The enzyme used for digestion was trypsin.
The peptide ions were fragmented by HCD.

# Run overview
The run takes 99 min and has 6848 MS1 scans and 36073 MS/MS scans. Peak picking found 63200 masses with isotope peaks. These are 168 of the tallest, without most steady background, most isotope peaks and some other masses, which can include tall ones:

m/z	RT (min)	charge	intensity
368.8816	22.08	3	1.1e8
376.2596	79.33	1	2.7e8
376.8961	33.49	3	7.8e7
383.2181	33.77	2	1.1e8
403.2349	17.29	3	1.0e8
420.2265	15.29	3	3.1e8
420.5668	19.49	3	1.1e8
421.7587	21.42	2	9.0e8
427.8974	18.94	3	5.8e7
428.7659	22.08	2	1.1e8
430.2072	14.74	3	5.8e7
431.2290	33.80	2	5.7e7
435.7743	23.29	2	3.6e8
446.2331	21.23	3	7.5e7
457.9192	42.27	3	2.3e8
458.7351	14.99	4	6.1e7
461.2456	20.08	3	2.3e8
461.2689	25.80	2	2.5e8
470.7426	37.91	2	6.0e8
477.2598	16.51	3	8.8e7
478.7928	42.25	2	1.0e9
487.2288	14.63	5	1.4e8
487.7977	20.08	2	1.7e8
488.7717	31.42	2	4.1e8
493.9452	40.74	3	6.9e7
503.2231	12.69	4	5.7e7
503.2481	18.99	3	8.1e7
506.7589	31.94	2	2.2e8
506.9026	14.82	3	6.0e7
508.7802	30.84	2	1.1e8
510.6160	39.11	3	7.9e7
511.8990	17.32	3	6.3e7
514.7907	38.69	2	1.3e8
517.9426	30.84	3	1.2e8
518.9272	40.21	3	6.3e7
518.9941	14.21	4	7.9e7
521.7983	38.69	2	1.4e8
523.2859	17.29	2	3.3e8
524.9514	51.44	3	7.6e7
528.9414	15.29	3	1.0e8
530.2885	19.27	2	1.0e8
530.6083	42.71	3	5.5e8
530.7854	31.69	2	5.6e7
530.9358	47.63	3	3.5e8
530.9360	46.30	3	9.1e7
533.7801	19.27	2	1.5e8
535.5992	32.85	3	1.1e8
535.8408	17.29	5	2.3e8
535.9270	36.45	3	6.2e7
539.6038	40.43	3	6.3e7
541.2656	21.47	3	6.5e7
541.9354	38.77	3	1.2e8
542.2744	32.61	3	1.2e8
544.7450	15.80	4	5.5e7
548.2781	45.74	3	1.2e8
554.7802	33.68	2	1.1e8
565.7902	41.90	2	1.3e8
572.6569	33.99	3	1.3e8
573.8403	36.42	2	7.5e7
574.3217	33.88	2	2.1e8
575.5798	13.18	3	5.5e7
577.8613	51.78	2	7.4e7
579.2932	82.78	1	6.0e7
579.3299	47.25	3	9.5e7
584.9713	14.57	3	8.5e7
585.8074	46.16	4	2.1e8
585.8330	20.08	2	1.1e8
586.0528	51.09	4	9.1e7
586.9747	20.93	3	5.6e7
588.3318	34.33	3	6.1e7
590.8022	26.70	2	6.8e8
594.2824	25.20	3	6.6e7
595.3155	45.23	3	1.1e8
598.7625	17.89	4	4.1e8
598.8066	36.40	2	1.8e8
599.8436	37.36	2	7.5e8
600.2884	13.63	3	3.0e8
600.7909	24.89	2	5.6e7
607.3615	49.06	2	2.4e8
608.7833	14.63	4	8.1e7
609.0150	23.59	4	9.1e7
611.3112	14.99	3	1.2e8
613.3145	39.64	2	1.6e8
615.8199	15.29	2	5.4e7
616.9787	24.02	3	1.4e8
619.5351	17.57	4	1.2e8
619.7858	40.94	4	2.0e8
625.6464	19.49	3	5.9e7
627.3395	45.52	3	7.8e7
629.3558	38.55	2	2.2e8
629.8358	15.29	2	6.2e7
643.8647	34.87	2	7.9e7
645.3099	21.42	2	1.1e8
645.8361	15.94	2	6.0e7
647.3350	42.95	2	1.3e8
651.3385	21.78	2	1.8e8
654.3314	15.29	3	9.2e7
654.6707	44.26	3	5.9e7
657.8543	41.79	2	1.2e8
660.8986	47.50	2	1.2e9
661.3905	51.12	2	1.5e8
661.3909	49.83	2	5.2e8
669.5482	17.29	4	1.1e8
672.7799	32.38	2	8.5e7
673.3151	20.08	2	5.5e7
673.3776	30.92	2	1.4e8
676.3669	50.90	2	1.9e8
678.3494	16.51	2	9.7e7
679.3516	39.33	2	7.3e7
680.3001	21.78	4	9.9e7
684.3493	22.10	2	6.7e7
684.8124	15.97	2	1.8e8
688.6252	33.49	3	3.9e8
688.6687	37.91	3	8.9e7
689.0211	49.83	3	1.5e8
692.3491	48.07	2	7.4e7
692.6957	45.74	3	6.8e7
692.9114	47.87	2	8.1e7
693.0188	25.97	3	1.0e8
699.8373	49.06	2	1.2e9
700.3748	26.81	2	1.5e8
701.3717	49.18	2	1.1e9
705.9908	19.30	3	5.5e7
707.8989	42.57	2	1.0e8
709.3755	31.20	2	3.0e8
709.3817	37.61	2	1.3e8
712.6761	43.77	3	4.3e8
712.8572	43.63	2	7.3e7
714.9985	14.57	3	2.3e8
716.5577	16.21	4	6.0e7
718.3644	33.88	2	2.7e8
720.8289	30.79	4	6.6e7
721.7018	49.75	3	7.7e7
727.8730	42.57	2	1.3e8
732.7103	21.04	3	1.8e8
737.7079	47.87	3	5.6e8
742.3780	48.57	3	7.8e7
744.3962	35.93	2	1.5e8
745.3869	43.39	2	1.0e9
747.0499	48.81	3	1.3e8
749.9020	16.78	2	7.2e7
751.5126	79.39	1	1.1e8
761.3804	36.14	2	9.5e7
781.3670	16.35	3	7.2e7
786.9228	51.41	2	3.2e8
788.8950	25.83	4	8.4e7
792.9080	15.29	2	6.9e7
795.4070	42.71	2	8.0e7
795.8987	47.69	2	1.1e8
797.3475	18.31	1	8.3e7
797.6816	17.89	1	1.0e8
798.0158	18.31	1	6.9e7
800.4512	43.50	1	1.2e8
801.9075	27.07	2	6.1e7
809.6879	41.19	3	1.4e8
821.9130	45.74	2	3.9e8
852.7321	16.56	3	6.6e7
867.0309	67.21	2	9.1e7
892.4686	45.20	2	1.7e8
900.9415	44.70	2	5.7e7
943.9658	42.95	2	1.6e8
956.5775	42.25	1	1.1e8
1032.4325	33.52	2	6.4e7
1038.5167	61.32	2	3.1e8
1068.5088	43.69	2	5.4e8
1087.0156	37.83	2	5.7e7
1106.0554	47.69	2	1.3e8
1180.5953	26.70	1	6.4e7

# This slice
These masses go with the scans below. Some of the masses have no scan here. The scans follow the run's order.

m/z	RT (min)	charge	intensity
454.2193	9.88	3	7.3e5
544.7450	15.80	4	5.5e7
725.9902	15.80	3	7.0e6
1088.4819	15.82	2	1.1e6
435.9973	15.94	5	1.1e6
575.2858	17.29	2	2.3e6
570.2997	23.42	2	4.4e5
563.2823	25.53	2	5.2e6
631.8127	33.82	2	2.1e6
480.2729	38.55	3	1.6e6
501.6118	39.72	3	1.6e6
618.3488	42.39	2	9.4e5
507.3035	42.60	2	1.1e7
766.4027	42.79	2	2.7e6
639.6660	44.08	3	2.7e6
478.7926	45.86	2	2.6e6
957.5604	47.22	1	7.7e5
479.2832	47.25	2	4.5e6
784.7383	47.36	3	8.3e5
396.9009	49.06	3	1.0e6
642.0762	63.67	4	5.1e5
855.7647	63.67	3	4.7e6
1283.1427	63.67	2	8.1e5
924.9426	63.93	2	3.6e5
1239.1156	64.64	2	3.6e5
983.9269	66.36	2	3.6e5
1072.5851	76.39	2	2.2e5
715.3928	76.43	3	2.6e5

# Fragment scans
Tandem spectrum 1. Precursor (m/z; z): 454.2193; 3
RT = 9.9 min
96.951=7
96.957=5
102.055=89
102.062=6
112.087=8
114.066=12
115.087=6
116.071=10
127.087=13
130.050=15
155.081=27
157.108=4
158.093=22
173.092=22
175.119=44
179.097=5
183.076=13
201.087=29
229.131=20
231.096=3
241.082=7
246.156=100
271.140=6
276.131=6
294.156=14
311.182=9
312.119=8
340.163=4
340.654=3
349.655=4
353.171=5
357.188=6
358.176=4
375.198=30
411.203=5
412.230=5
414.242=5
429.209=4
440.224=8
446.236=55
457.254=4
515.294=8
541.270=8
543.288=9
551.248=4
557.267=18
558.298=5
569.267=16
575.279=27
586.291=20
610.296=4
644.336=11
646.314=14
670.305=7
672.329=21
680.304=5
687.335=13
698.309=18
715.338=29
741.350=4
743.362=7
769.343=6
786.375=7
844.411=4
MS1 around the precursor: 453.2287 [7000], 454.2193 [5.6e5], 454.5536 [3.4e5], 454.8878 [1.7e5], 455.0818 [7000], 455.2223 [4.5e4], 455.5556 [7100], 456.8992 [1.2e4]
Explained peaks:
102.055,immonium E
112.087,immonium R-NH3
157.108,y1-H2O
158.093,y1-NH3
173.092,int. EA-CO
175.119,y1
179.097,y3-H2O^2+
183.076,int. EA-H2O
201.087,int. EA
229.131,b3^2+
246.156,y2
311.182,b2-NH3
349.655,b5-NH3^2+
357.188,y3-H2O
358.176,b5^2+
375.198,y3
429.209,y4-NH3
440.224,b3-NH3
446.236,y4
457.254,b3
557.267,y5-H2O
558.298,a4
569.267,b4-NH3
575.279,y5
586.291,b4
646.314,y6
698.309,b5-NH3
715.338,b5
769.343,b6-NH3
786.375,b6
Suggested sequence: (+43.01)-KREEEAEAEAR (65%); alternatively K(+43.01)REEEAEAEAR (20%)
The doubt is over which residue is modified.

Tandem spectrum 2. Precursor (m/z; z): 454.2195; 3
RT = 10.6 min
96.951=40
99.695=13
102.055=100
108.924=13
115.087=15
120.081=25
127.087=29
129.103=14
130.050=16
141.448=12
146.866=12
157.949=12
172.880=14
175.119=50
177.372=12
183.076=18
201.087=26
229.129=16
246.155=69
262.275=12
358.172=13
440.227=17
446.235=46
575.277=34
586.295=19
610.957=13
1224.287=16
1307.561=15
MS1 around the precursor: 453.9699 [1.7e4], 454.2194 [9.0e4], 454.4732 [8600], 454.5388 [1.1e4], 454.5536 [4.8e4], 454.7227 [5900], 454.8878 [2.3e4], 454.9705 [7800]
Explained peaks:
102.055,immonium E
175.119,y1
229.129,b3^2+
246.155,y2
358.172,b5^2+
440.227,b3-NH3
446.235,y4
575.277,y5
586.295,b4
Suggested sequence: K(+43.01)REEEAEAEAR (50%); alternatively (+43.01)-KREEEAEAEAR (35%)
The doubt is over which residue is modified.

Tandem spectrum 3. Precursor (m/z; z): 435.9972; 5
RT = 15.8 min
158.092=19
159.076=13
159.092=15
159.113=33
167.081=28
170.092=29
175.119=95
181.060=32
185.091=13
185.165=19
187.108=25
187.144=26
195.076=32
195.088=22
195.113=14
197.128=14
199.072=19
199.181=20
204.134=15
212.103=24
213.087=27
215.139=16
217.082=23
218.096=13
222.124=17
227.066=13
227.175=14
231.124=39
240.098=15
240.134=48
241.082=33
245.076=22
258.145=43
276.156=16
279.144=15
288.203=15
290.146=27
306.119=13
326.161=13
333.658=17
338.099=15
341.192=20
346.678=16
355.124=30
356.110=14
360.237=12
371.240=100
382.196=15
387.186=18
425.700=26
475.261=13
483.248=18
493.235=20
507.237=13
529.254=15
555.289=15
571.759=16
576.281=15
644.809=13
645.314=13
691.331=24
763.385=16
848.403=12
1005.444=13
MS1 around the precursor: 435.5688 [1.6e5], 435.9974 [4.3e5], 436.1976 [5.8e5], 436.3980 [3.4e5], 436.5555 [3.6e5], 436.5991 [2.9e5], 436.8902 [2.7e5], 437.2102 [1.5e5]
Explained peaks:
159.092,immonium W
195.088,b2
258.145,y2-H2O
276.156,y2
306.119,b3-H2O
333.658,b5^2+
387.186,y3-H2O
425.700,b7^2+
507.237,b8^2+
571.759,b9^2+
691.331,b11-NH3^2+
Suggested sequence: HGEWRPSYEKQEDEEEK (90%)

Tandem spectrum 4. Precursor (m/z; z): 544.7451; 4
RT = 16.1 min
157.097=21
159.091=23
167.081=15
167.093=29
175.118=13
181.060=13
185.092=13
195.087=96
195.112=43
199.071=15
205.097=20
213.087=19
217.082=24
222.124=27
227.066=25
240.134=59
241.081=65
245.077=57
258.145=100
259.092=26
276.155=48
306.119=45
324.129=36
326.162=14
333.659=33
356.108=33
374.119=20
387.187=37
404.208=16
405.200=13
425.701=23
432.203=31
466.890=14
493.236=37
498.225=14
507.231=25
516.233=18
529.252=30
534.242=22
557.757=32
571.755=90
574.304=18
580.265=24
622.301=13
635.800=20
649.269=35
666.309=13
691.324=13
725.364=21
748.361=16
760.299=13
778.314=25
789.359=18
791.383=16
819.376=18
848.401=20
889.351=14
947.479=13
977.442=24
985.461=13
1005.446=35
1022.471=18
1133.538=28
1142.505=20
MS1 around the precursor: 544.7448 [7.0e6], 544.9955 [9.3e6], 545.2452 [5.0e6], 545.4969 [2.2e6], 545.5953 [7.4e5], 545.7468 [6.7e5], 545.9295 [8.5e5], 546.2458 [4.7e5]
Same neutral mass as scan 3, in a different charge state and at about the same time. Shared peaks include that scan's b2, b5^2+, b7^2+, b8^2+, b9^2+ and y2.
Explained peaks:
157.097,int. PS-CO
159.091,immonium W
167.081,int. PS-H2O
167.093,a2
185.092,int. PS
195.087,b2
217.082,int. ED-CO
227.066,int. ED-H2O
241.081,int. EE-H2O
245.077,int. ED
258.145,y2-H2O
259.092,int. EE
276.155,y2
306.119,b3-H2O
324.129,b3
333.659,b5^2+
356.108,int. EDE-H2O
374.119,int. EDE
387.187,y3-H2O
405.200,y3
425.701,b7^2+
466.890,b11^3+
498.225,b8-H2O^2+
507.231,b8^2+
516.233,y4-H2O
529.252,int. GEWR
534.242,y4
571.755,b9^2+
635.800,b10^2+
649.269,y5
666.309,b5
691.324,b11-NH3^2+
760.299,y6-H2O
778.314,y6
889.351,y7-NH3
1142.505,b9
Suggested sequence: HGEWRPSYEKQEDEEEK (99%)

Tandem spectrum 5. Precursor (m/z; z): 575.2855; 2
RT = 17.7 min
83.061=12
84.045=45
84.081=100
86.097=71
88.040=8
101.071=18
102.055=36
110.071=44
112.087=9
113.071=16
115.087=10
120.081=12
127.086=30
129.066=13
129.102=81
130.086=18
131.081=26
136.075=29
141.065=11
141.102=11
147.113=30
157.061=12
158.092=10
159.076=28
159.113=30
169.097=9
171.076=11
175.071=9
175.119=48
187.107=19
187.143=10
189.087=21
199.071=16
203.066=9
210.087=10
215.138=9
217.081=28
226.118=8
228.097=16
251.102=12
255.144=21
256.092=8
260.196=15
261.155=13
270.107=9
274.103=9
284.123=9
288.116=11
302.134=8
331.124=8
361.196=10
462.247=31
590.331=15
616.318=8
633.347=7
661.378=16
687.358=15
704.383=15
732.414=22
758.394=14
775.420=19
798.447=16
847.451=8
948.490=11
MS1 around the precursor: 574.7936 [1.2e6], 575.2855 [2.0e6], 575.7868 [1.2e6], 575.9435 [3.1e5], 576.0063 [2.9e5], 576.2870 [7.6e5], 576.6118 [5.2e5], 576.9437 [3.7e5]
Explained peaks:
84.045,immonium E-H2O
102.055,immonium E
112.087,immonium R-NH3
131.081,a2
141.065,b2-H2O
158.092,y1-NH3
159.076,b2
175.119,y1
228.097,b3-H2O
361.196,y2
462.247,y3
616.318,y4-NH3
633.347,y4
687.358,y5-NH3
704.383,y5
758.394,y6-NH3
775.420,y6
Suggested sequence: ASSEAAK(+43.01)TWR (90%)

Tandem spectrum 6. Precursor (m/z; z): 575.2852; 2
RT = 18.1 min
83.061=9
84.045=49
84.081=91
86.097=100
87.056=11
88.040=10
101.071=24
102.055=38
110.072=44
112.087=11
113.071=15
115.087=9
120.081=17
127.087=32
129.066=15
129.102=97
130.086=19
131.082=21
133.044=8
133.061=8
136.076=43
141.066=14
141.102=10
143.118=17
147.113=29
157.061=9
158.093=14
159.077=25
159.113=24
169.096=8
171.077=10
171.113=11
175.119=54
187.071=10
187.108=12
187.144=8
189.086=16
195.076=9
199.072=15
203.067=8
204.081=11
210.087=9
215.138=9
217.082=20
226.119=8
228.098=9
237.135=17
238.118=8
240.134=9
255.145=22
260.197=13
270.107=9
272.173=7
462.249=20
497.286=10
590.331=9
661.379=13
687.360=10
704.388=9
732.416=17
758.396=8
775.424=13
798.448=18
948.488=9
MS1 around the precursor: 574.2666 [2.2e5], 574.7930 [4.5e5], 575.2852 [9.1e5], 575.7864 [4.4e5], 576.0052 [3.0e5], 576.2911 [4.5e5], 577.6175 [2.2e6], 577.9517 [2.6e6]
Same precursor as scan 5 and at about the same time. Shared peaks include scan 5's b2, y1, y3, y5 and y6.
Explained peaks:
84.045,immonium E-H2O
102.055,immonium E
112.087,immonium R-NH3
131.082,a2
141.066,b2-H2O
158.093,y1-NH3
159.077,b2
175.119,y1
228.098,b3-H2O
462.249,y3
687.360,y5-NH3
704.388,y5
758.396,y6-NH3
775.424,y6
Suggested sequence: ASSEAAK(+43.01)TWR (90%)

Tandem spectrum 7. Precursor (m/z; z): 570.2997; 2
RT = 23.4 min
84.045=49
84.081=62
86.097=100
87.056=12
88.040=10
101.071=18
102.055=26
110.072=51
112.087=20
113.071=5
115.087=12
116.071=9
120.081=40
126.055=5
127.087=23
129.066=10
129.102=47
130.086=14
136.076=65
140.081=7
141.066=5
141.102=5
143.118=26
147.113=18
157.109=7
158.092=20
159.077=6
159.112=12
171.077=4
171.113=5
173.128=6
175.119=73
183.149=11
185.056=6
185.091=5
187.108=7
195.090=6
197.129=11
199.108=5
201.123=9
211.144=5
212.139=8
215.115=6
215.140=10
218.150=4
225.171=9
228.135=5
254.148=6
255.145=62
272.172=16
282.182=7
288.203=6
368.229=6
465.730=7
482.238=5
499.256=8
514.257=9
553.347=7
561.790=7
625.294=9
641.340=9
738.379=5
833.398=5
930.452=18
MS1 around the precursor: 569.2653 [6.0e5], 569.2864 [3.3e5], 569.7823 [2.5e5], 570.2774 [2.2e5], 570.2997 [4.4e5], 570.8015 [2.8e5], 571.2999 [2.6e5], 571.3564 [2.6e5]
Explained peaks:
86.097,immonium L/I
87.056,immonium N
88.040,immonium D
112.087,immonium R-NH3
120.081,immonium F
136.076,immonium Y
157.109,y1-H2O
158.092,y1-NH3
175.119,y1
215.115,y2-NH3
482.238,b4-NH3
499.256,b4
561.790,parent-NH3^2+
641.340,y5
Suggested sequence: RINDVYFGR (85%)

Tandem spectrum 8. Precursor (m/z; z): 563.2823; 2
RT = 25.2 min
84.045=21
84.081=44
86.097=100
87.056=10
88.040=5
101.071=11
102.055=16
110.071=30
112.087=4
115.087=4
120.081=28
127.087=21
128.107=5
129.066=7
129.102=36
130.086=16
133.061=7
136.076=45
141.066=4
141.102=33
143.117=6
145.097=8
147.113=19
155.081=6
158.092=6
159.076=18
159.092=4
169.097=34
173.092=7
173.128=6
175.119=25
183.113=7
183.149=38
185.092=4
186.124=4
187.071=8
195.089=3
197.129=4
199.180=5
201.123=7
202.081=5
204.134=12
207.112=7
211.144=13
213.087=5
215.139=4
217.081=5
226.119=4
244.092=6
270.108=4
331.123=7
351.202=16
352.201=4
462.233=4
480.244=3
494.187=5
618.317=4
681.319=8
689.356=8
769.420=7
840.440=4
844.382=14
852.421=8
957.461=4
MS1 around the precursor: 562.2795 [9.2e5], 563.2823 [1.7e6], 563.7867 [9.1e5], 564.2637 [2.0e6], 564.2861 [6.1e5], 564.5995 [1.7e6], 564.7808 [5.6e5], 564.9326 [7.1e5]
Explained peaks:
84.045,immonium E-H2O
84.081,immonium K-NH3
86.097,immonium L/I
87.056,immonium N
102.055,immonium E
120.081,immonium F
129.102,y1-H2O
130.086,y1-NH3
136.076,immonium Y
141.102,a2
147.113,y1
169.097,b2
183.149,int. PI-CO
186.124,y2-H2O
202.081,int. SN
204.134,y2
211.144,int. PI
244.092,int. NE
331.123,int. SNE
351.202,y3
462.233,y4-H2O
480.244,y4
494.187,int. YSNE
681.319,y6
844.382,y7
957.461,y8
Suggested sequence: APIYSNEFGK (99%)

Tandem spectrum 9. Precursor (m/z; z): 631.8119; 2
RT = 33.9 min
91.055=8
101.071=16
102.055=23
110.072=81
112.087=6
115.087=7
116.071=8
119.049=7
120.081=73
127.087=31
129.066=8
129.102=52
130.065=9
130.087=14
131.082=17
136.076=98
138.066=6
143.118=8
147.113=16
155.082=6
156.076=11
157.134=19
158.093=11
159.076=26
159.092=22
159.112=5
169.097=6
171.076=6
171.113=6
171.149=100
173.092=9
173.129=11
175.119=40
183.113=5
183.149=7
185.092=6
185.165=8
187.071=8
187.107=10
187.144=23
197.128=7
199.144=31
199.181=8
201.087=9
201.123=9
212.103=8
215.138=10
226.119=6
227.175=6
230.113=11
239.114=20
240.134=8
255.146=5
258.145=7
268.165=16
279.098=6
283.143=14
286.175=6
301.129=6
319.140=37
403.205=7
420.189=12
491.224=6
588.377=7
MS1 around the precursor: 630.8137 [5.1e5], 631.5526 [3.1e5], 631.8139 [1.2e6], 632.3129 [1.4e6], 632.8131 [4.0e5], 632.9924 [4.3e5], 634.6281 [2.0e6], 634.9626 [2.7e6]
Explained peaks:
110.072,immonium H
136.076,immonium Y
159.092,immonium W
171.149,a2
199.144,b2
212.103,int. SAA-H2O
230.113,int. SAA
240.134,int. VSA-H2O
258.145,int. VSA
268.165,b3-H2O
286.175,b3
301.129,y2-H2O
319.140,y2
420.189,y3
491.224,y4
Suggested sequence: VVSAAGWTATHY (60%)

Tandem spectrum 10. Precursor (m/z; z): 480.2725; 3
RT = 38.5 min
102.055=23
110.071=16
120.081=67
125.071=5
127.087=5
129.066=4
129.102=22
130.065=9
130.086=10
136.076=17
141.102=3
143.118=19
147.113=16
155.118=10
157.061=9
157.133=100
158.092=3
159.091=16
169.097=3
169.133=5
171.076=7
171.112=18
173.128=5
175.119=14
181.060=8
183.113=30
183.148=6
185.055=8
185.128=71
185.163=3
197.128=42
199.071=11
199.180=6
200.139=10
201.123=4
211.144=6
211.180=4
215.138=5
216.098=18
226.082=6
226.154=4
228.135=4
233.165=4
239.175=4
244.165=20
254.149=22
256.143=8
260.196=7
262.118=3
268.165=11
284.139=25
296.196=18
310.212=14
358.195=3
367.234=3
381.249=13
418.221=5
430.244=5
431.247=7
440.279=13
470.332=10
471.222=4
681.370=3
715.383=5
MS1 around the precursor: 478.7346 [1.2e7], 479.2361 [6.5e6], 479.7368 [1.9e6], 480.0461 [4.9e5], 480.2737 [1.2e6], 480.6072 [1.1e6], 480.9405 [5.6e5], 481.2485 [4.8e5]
Explained peaks:
102.055,immonium E
110.071,immonium H
120.081,immonium F
129.102,y1-H2O
130.086,y1-NH3
143.118,a2
147.113,y1
171.112,b2
260.196,y2
470.332,y4
Suggested sequence: IGLFNSEAHPILK (90%)

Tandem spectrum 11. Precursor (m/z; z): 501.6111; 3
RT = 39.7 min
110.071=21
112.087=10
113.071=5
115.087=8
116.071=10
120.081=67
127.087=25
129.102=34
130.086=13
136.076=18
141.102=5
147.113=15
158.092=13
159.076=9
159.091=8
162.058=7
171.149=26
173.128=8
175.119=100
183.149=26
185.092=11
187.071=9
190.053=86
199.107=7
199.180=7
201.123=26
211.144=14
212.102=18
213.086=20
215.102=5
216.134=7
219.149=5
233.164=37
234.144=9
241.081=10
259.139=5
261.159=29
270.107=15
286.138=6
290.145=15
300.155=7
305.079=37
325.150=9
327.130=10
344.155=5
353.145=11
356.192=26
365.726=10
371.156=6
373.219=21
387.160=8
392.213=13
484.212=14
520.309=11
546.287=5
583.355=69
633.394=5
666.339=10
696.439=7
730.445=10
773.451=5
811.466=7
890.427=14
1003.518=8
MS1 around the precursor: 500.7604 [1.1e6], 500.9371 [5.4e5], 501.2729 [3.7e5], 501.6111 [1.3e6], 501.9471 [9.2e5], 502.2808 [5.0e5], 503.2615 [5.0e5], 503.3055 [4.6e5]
Explained peaks: nothing assigned
Suggested sequence: not identified

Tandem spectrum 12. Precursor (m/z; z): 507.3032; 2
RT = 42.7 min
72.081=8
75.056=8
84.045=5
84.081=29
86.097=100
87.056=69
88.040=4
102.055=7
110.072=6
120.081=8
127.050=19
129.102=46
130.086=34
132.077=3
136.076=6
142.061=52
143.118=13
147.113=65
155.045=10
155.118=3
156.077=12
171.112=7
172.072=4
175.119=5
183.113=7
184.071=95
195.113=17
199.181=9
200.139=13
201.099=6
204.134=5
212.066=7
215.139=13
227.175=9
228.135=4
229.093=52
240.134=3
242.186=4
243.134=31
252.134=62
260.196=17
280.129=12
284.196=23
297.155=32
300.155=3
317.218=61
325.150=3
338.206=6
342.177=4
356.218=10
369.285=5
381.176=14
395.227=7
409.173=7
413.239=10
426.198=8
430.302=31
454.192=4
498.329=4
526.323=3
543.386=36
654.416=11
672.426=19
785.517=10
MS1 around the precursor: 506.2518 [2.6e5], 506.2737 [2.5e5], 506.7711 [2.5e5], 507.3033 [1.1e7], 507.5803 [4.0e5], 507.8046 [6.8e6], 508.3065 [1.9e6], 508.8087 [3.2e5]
Explained peaks:
84.045,immonium E-H2O
84.081,immonium K-NH3
86.097,immonium L/I
87.056,a1
102.055,immonium E
129.102,y1-H2O
130.086,y1-NH3
143.118,int. LG-CO
147.113,y1
171.112,int. LG
199.181,int. LL-CO
200.139,int. NL-CO
201.099,a2
212.066,b2-NH3
215.139,int. LE-CO
227.175,int. LL
228.135,int. NL
229.093,b2
242.186,y2-H2O
243.134,int. LE
260.196,y2
284.196,int. LLG
317.218,y3
325.150,b3-NH3
338.206,int. LEL-H2O
342.177,b3
356.218,int. LEL
413.239,int. ELLG
430.302,y4
454.192,b4-NH3
543.386,y5
654.416,y6-H2O
672.426,y6
785.517,y7
Suggested sequence: (+57.02)-GNLELLGLK (60%)

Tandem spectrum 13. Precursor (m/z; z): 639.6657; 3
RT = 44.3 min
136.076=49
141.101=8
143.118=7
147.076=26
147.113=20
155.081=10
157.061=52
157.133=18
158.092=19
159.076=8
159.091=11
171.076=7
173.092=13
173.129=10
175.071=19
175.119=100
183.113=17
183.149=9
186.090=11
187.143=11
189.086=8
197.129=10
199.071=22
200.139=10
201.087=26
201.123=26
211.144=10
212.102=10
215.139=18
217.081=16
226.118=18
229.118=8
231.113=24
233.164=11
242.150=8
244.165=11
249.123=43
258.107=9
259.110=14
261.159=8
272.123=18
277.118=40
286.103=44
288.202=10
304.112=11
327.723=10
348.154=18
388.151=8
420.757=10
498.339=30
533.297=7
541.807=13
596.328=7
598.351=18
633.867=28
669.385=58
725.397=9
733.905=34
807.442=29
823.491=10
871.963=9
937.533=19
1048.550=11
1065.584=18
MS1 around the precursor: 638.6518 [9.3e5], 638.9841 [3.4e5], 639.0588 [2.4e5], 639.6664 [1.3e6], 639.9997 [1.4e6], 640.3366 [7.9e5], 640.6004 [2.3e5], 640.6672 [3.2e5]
Explained peaks:
147.076,a2
157.061,b2-H2O
158.092,y1-NH3
173.092,int. EA-CO
175.071,b2
175.119,y1
183.149,int. PL-CO
189.086,int. SE-CO
199.071,int. SE-H2O
201.087,int. EA
211.144,int. PL
217.081,int. SE
242.150,int. IQ
249.123,int. EF-CO
272.123,int. EAA
277.118,int. EF
286.103,b3-H2O
288.202,y2
304.112,b3
327.723,y5^2+
348.154,int. FEA
420.757,y7^2+
498.339,y4
533.297,y9-NH3^2+
541.807,y9^2+
598.351,y10^2+
633.867,y11^2+
669.385,y12^2+
725.397,y13-NH3^2+
733.905,y13^2+
807.442,y14^2+
871.963,y15^2+
1065.584,y9-NH3
Suggested sequence: SSEFEAAIQNGERPLLR (99%)

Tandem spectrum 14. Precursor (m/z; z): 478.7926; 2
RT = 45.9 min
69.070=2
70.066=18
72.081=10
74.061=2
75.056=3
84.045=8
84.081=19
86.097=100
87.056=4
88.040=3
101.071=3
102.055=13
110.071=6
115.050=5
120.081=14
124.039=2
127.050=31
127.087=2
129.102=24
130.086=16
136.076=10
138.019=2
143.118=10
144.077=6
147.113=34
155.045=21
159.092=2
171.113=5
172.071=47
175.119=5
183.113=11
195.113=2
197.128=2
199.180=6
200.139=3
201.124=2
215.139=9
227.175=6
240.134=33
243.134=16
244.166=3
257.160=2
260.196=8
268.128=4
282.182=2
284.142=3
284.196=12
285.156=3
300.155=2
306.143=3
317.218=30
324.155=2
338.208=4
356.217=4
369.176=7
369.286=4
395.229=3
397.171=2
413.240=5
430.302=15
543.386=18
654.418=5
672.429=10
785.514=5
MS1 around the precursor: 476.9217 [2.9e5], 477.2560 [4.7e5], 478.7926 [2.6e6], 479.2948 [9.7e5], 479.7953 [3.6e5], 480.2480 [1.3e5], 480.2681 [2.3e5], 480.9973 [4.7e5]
Explained peaks:
84.045,immonium E-H2O
84.081,immonium K-NH3
86.097,immonium L/I
87.056,immonium N
102.055,immonium E
129.102,y1-H2O
130.086,y1-NH3
143.118,int. LG-CO
144.077,a2
147.113,y1
155.045,b2-NH3
171.113,int. LG
172.071,b2
199.180,int. LL-CO
215.139,int. LE-CO
227.175,int. LL
243.134,int. LE
257.160,a3
260.196,y2
268.128,b3-NH3
284.196,int. LLG
285.156,b3
317.218,y3
338.208,int. LEL-H2O
356.217,int. LEL
397.171,b4-NH3
413.240,int. ELLG
430.302,y4
543.386,y5
654.418,y6-H2O
672.429,y6
785.514,y7
Suggested sequence: GNLELLGLK (99%)

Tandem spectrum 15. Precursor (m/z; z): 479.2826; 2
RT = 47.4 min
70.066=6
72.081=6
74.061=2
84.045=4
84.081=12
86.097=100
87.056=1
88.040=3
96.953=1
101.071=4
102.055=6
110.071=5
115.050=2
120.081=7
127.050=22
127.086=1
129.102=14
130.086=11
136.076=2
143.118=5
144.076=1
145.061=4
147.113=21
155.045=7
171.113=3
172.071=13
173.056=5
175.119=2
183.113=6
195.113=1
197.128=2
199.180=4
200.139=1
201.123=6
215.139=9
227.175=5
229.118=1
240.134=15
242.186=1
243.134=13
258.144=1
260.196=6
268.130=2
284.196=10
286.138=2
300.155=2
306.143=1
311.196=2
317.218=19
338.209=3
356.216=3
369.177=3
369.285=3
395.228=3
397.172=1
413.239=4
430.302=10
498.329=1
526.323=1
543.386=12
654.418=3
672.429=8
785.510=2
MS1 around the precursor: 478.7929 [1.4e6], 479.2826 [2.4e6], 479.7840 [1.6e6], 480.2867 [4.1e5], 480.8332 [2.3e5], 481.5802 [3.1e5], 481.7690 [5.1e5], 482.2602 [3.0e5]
Compared with scan 14, this peptide measures about 0.98 Da heavier. The peaks in common include scan 14's y1, y2, y3, y4, y5, y6 and y7. Shifted by that mass: scan 14's b2 to 173.056, b3 to 286.138.
Explained peaks:
84.045,immonium E-H2O
84.081,immonium K-NH3
86.097,immonium L/I
102.055,immonium E
129.102,y1-H2O
130.086,y1-NH3
143.118,int. LG-CO
145.061,a2
147.113,y1
155.045,b2-H2O
171.113,int. LG
173.056,b2
199.180,int. LL-CO
201.123,int. N(+0.98)L-CO
215.139,int. LE-CO
227.175,int. LL
229.118,int. N(+0.98)L
242.186,y2-H2O
243.134,int. LE
258.144,a3
260.196,y2
268.130,b3-H2O
284.196,int. LLG
286.138,b3
317.218,y3
338.209,int. LEL-H2O
356.216,int. LEL
397.172,b4-H2O
413.239,int. ELLG
430.302,y4
543.386,y5
654.418,y6-H2O
672.429,y6
785.510,y7
Suggested sequence: GN(+0.98)LELLGLK (98%)

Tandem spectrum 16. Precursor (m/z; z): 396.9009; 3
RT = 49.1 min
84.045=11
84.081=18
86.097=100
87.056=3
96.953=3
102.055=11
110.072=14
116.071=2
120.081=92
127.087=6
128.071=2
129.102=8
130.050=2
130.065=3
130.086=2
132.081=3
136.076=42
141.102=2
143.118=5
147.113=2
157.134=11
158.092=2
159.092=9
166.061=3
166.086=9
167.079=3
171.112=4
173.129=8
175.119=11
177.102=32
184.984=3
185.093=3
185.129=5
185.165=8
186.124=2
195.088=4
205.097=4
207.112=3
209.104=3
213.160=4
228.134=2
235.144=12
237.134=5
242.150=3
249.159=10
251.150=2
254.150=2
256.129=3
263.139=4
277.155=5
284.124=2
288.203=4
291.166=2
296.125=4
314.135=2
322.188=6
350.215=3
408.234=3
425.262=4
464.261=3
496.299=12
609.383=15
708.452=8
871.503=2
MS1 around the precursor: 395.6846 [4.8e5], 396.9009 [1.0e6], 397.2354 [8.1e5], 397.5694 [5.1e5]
Explained peaks:
86.097,immonium L/I
110.072,immonium H
120.081,immonium F
136.076,immonium Y
157.134,int. IA-CO
158.092,y1-NH3
175.119,y1
177.102,a2
185.129,int. IA
185.165,int. VI-CO
205.097,b2
209.104,int. AH
213.160,int. VI
235.144,int. YV-CO
249.159,int. IY-CO
251.150,int. HI
263.139,int. YV
277.155,int. IY
288.203,y2
322.188,int. IAH
408.234,y3-NH3
425.262,y3
496.299,y4
609.383,y5
708.452,y6
Suggested sequence: GFIYVIAHIR (99%)

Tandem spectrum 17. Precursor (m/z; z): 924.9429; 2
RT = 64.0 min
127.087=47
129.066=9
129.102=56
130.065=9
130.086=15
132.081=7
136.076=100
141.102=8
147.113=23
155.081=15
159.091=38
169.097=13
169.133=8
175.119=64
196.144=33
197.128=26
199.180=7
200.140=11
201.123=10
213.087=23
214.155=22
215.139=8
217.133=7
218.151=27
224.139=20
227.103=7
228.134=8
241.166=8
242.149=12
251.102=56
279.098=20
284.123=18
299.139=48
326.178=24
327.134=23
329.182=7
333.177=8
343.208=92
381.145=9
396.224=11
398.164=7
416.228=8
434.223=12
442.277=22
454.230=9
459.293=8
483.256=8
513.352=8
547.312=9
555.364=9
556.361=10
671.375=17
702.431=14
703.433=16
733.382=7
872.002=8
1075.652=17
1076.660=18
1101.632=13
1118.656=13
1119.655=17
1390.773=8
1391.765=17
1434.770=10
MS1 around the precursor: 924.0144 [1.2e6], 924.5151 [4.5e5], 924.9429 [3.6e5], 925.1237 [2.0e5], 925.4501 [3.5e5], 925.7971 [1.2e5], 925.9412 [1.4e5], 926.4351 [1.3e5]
Explained peaks:
129.102,y1-H2O
130.086,y1-NH3
136.076,immonium Y
147.113,y1
159.091,immonium W
200.140,y2-H2O
201.123,y2-NH3
218.151,y2
251.102,a2
279.098,b2
284.123,int. PGE
333.177,y3
398.164,int. PGEN
434.223,y4
547.312,y5
733.382,y6
Suggested sequence: DYAPGENLQQWLTDAK (90%)

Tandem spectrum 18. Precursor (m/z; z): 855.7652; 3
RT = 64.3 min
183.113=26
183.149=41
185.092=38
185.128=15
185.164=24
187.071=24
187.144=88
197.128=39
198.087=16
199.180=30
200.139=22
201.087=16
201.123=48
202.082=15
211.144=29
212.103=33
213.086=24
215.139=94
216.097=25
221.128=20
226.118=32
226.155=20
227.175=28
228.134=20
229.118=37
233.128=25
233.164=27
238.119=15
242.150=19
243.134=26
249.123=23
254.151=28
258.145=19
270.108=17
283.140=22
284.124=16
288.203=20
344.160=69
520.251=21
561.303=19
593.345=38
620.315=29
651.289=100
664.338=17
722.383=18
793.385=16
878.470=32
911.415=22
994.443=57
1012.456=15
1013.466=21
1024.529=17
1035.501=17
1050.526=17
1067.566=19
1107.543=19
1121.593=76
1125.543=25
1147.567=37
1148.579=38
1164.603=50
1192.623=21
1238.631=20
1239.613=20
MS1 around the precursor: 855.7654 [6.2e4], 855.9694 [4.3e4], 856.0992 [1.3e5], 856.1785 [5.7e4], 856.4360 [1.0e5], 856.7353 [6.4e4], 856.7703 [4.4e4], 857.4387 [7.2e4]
Explained peaks:
254.151,int. GPV
520.251,b5
593.345,y5
651.289,b6
664.338,y11^2+
722.383,y6
793.385,b14^2+
911.415,b8
994.443,b9-H2O
1012.456,b9
1050.526,y9-NH3
1067.566,y9
1107.543,b10-H2O
1125.543,b10
1147.567,y10-NH3
1148.579,y10-NH3 isotope
1164.603,y10
1238.631,b11
Suggested sequence: HGPVEMPYTLLYPSSK(+43.01)EGLTFR (85%)

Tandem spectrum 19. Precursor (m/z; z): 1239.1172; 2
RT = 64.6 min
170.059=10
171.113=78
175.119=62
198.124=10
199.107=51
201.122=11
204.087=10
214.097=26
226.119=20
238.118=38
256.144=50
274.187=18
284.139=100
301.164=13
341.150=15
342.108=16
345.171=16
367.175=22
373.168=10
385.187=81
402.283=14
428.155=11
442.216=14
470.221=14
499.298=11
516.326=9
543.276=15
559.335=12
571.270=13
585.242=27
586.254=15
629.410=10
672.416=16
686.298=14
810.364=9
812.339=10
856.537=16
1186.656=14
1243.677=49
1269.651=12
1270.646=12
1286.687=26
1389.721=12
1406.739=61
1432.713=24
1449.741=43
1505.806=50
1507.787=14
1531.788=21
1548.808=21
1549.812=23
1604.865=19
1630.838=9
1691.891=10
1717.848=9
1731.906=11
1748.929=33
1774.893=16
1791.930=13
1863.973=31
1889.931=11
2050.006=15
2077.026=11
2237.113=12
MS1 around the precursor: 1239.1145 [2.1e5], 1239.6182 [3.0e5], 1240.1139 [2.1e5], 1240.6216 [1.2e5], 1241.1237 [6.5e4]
Explained peaks: nothing assigned
Suggested sequence: unidentified

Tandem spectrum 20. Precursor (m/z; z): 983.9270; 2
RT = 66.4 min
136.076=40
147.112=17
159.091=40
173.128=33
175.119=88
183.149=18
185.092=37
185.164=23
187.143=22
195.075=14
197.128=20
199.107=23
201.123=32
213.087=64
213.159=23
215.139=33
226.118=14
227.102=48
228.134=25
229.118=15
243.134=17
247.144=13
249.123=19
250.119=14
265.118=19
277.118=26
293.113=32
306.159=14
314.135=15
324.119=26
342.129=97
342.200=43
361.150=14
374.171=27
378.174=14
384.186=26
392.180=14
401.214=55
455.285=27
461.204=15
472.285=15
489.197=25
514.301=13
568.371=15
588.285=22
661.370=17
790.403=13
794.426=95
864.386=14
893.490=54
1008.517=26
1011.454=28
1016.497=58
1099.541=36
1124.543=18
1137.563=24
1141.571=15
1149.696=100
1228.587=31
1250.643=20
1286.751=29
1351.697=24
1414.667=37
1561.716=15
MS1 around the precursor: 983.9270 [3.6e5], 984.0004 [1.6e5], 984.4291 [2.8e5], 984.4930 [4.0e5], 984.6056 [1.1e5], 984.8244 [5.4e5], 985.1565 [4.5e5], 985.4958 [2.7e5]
Explained peaks:
159.091,immonium W
175.119,y1
185.092,a2
195.075,b2-H2O
213.087,b2
314.135,a3
324.119,b3-H2O
342.129,b3
374.171,int. PEF
384.186,y3-NH3
401.214,y3
461.204,a4
489.197,b4
514.301,y4
661.370,y5
790.403,y6
1016.497,y8
1099.541,y9-CH4SO
1228.587,y10-CH4SO
1414.667,y11-CH4SO
Suggested sequence: DPEFWEM(+15.99)PEEFLPER (99%)

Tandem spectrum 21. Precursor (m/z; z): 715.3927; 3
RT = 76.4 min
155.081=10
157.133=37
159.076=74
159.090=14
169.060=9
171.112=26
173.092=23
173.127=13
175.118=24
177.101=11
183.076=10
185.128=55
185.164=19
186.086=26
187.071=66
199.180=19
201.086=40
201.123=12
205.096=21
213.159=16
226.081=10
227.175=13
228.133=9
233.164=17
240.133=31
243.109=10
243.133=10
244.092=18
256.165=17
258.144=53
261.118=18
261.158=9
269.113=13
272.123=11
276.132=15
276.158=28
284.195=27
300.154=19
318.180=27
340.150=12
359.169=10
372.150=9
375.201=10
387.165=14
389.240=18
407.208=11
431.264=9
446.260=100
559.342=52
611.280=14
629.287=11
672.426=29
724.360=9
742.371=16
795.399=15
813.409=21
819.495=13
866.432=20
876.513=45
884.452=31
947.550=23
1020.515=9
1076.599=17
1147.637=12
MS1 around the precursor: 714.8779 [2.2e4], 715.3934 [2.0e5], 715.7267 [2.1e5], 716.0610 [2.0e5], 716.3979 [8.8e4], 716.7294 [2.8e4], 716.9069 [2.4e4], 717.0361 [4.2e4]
Explained peaks:
157.133,int. LA-CO
159.076,a2
169.060,b2-H2O
171.112,int. IG
173.092,int. AE-CO
173.127,int. SL-CO
177.101,int. GF-CO
183.076,int. AE-H2O
185.128,int. LA
186.086,int. GQ
187.071,b2
199.180,int. LL-CO
201.086,int. AE
201.123,int. SL
205.096,int. GF
226.081,b3-H2O
227.175,int. LL
233.164,int. FL-CO
243.109,int. GQG
243.133,int. LE
244.092,b3
256.165,int. LAA
258.144,y2-H2O
261.158,int. FL
272.123,int. AEA
276.132,int. AGF
276.158,y2
284.195,int. LIG
300.154,int. GLE
318.180,int. GFL
372.150,b4
389.240,y3
431.264,int. GFLI
446.260,y4
559.342,y5
611.280,b7-H2O
629.287,b7
672.426,y6
724.360,b8-H2O
742.371,b8
795.399,b9-H2O
813.409,b9
819.495,y7
866.432,b10-H2O
876.513,y8
884.452,b10
947.550,y9
1076.599,y10
1147.637,y11
Suggested sequence: DAGQGSLLAALAEAGFLIGLEK (99%)

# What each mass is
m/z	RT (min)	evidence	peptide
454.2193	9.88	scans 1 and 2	(+43.01)-KREEEAEAEAR (site uncertain)
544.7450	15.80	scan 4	HGEWRPSYEKQEDEEEK
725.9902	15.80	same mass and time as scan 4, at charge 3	HGEWRPSYEKQEDEEEK
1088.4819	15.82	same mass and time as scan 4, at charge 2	HGEWRPSYEKQEDEEEK
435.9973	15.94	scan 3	HGEWRPSYEKQEDEEEK
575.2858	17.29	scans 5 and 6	ASSEAAK(+43.01)TWR
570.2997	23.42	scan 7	RINDVYFGR
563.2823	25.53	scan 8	APIYSNEFGK
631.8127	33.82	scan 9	VVSAAGWTATHY (uncertain)
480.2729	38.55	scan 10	IGLFNSEAHPILK
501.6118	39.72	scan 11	not assigned
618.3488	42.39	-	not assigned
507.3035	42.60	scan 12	(+57.02)-GNLELLGLK (uncertain)
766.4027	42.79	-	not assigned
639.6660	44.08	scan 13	SSEFEAAIQNGERPLLR
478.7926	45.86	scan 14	GNLELLGLK
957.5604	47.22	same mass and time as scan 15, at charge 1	GN(+0.98)LELLGLK
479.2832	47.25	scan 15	GN(+0.98)LELLGLK
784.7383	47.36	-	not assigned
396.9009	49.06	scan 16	GFIYVIAHIR
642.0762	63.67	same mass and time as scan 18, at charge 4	HGPVEMPYTLLYPSSK(+43.01)EGLTFR
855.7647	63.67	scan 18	HGPVEMPYTLLYPSSK(+43.01)EGLTFR
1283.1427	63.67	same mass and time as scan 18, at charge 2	HGPVEMPYTLLYPSSK(+43.01)EGLTFR
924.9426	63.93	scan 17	DYAPGENLQQWLTDAK
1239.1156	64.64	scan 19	not assigned
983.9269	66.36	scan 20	DPEFWEM(+15.99)PEEFLPER
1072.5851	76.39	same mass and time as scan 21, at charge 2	DAGQGSLLAALAEAGFLIGLEK
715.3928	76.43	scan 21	DAGQGSLLAALAEAGFLIGLEK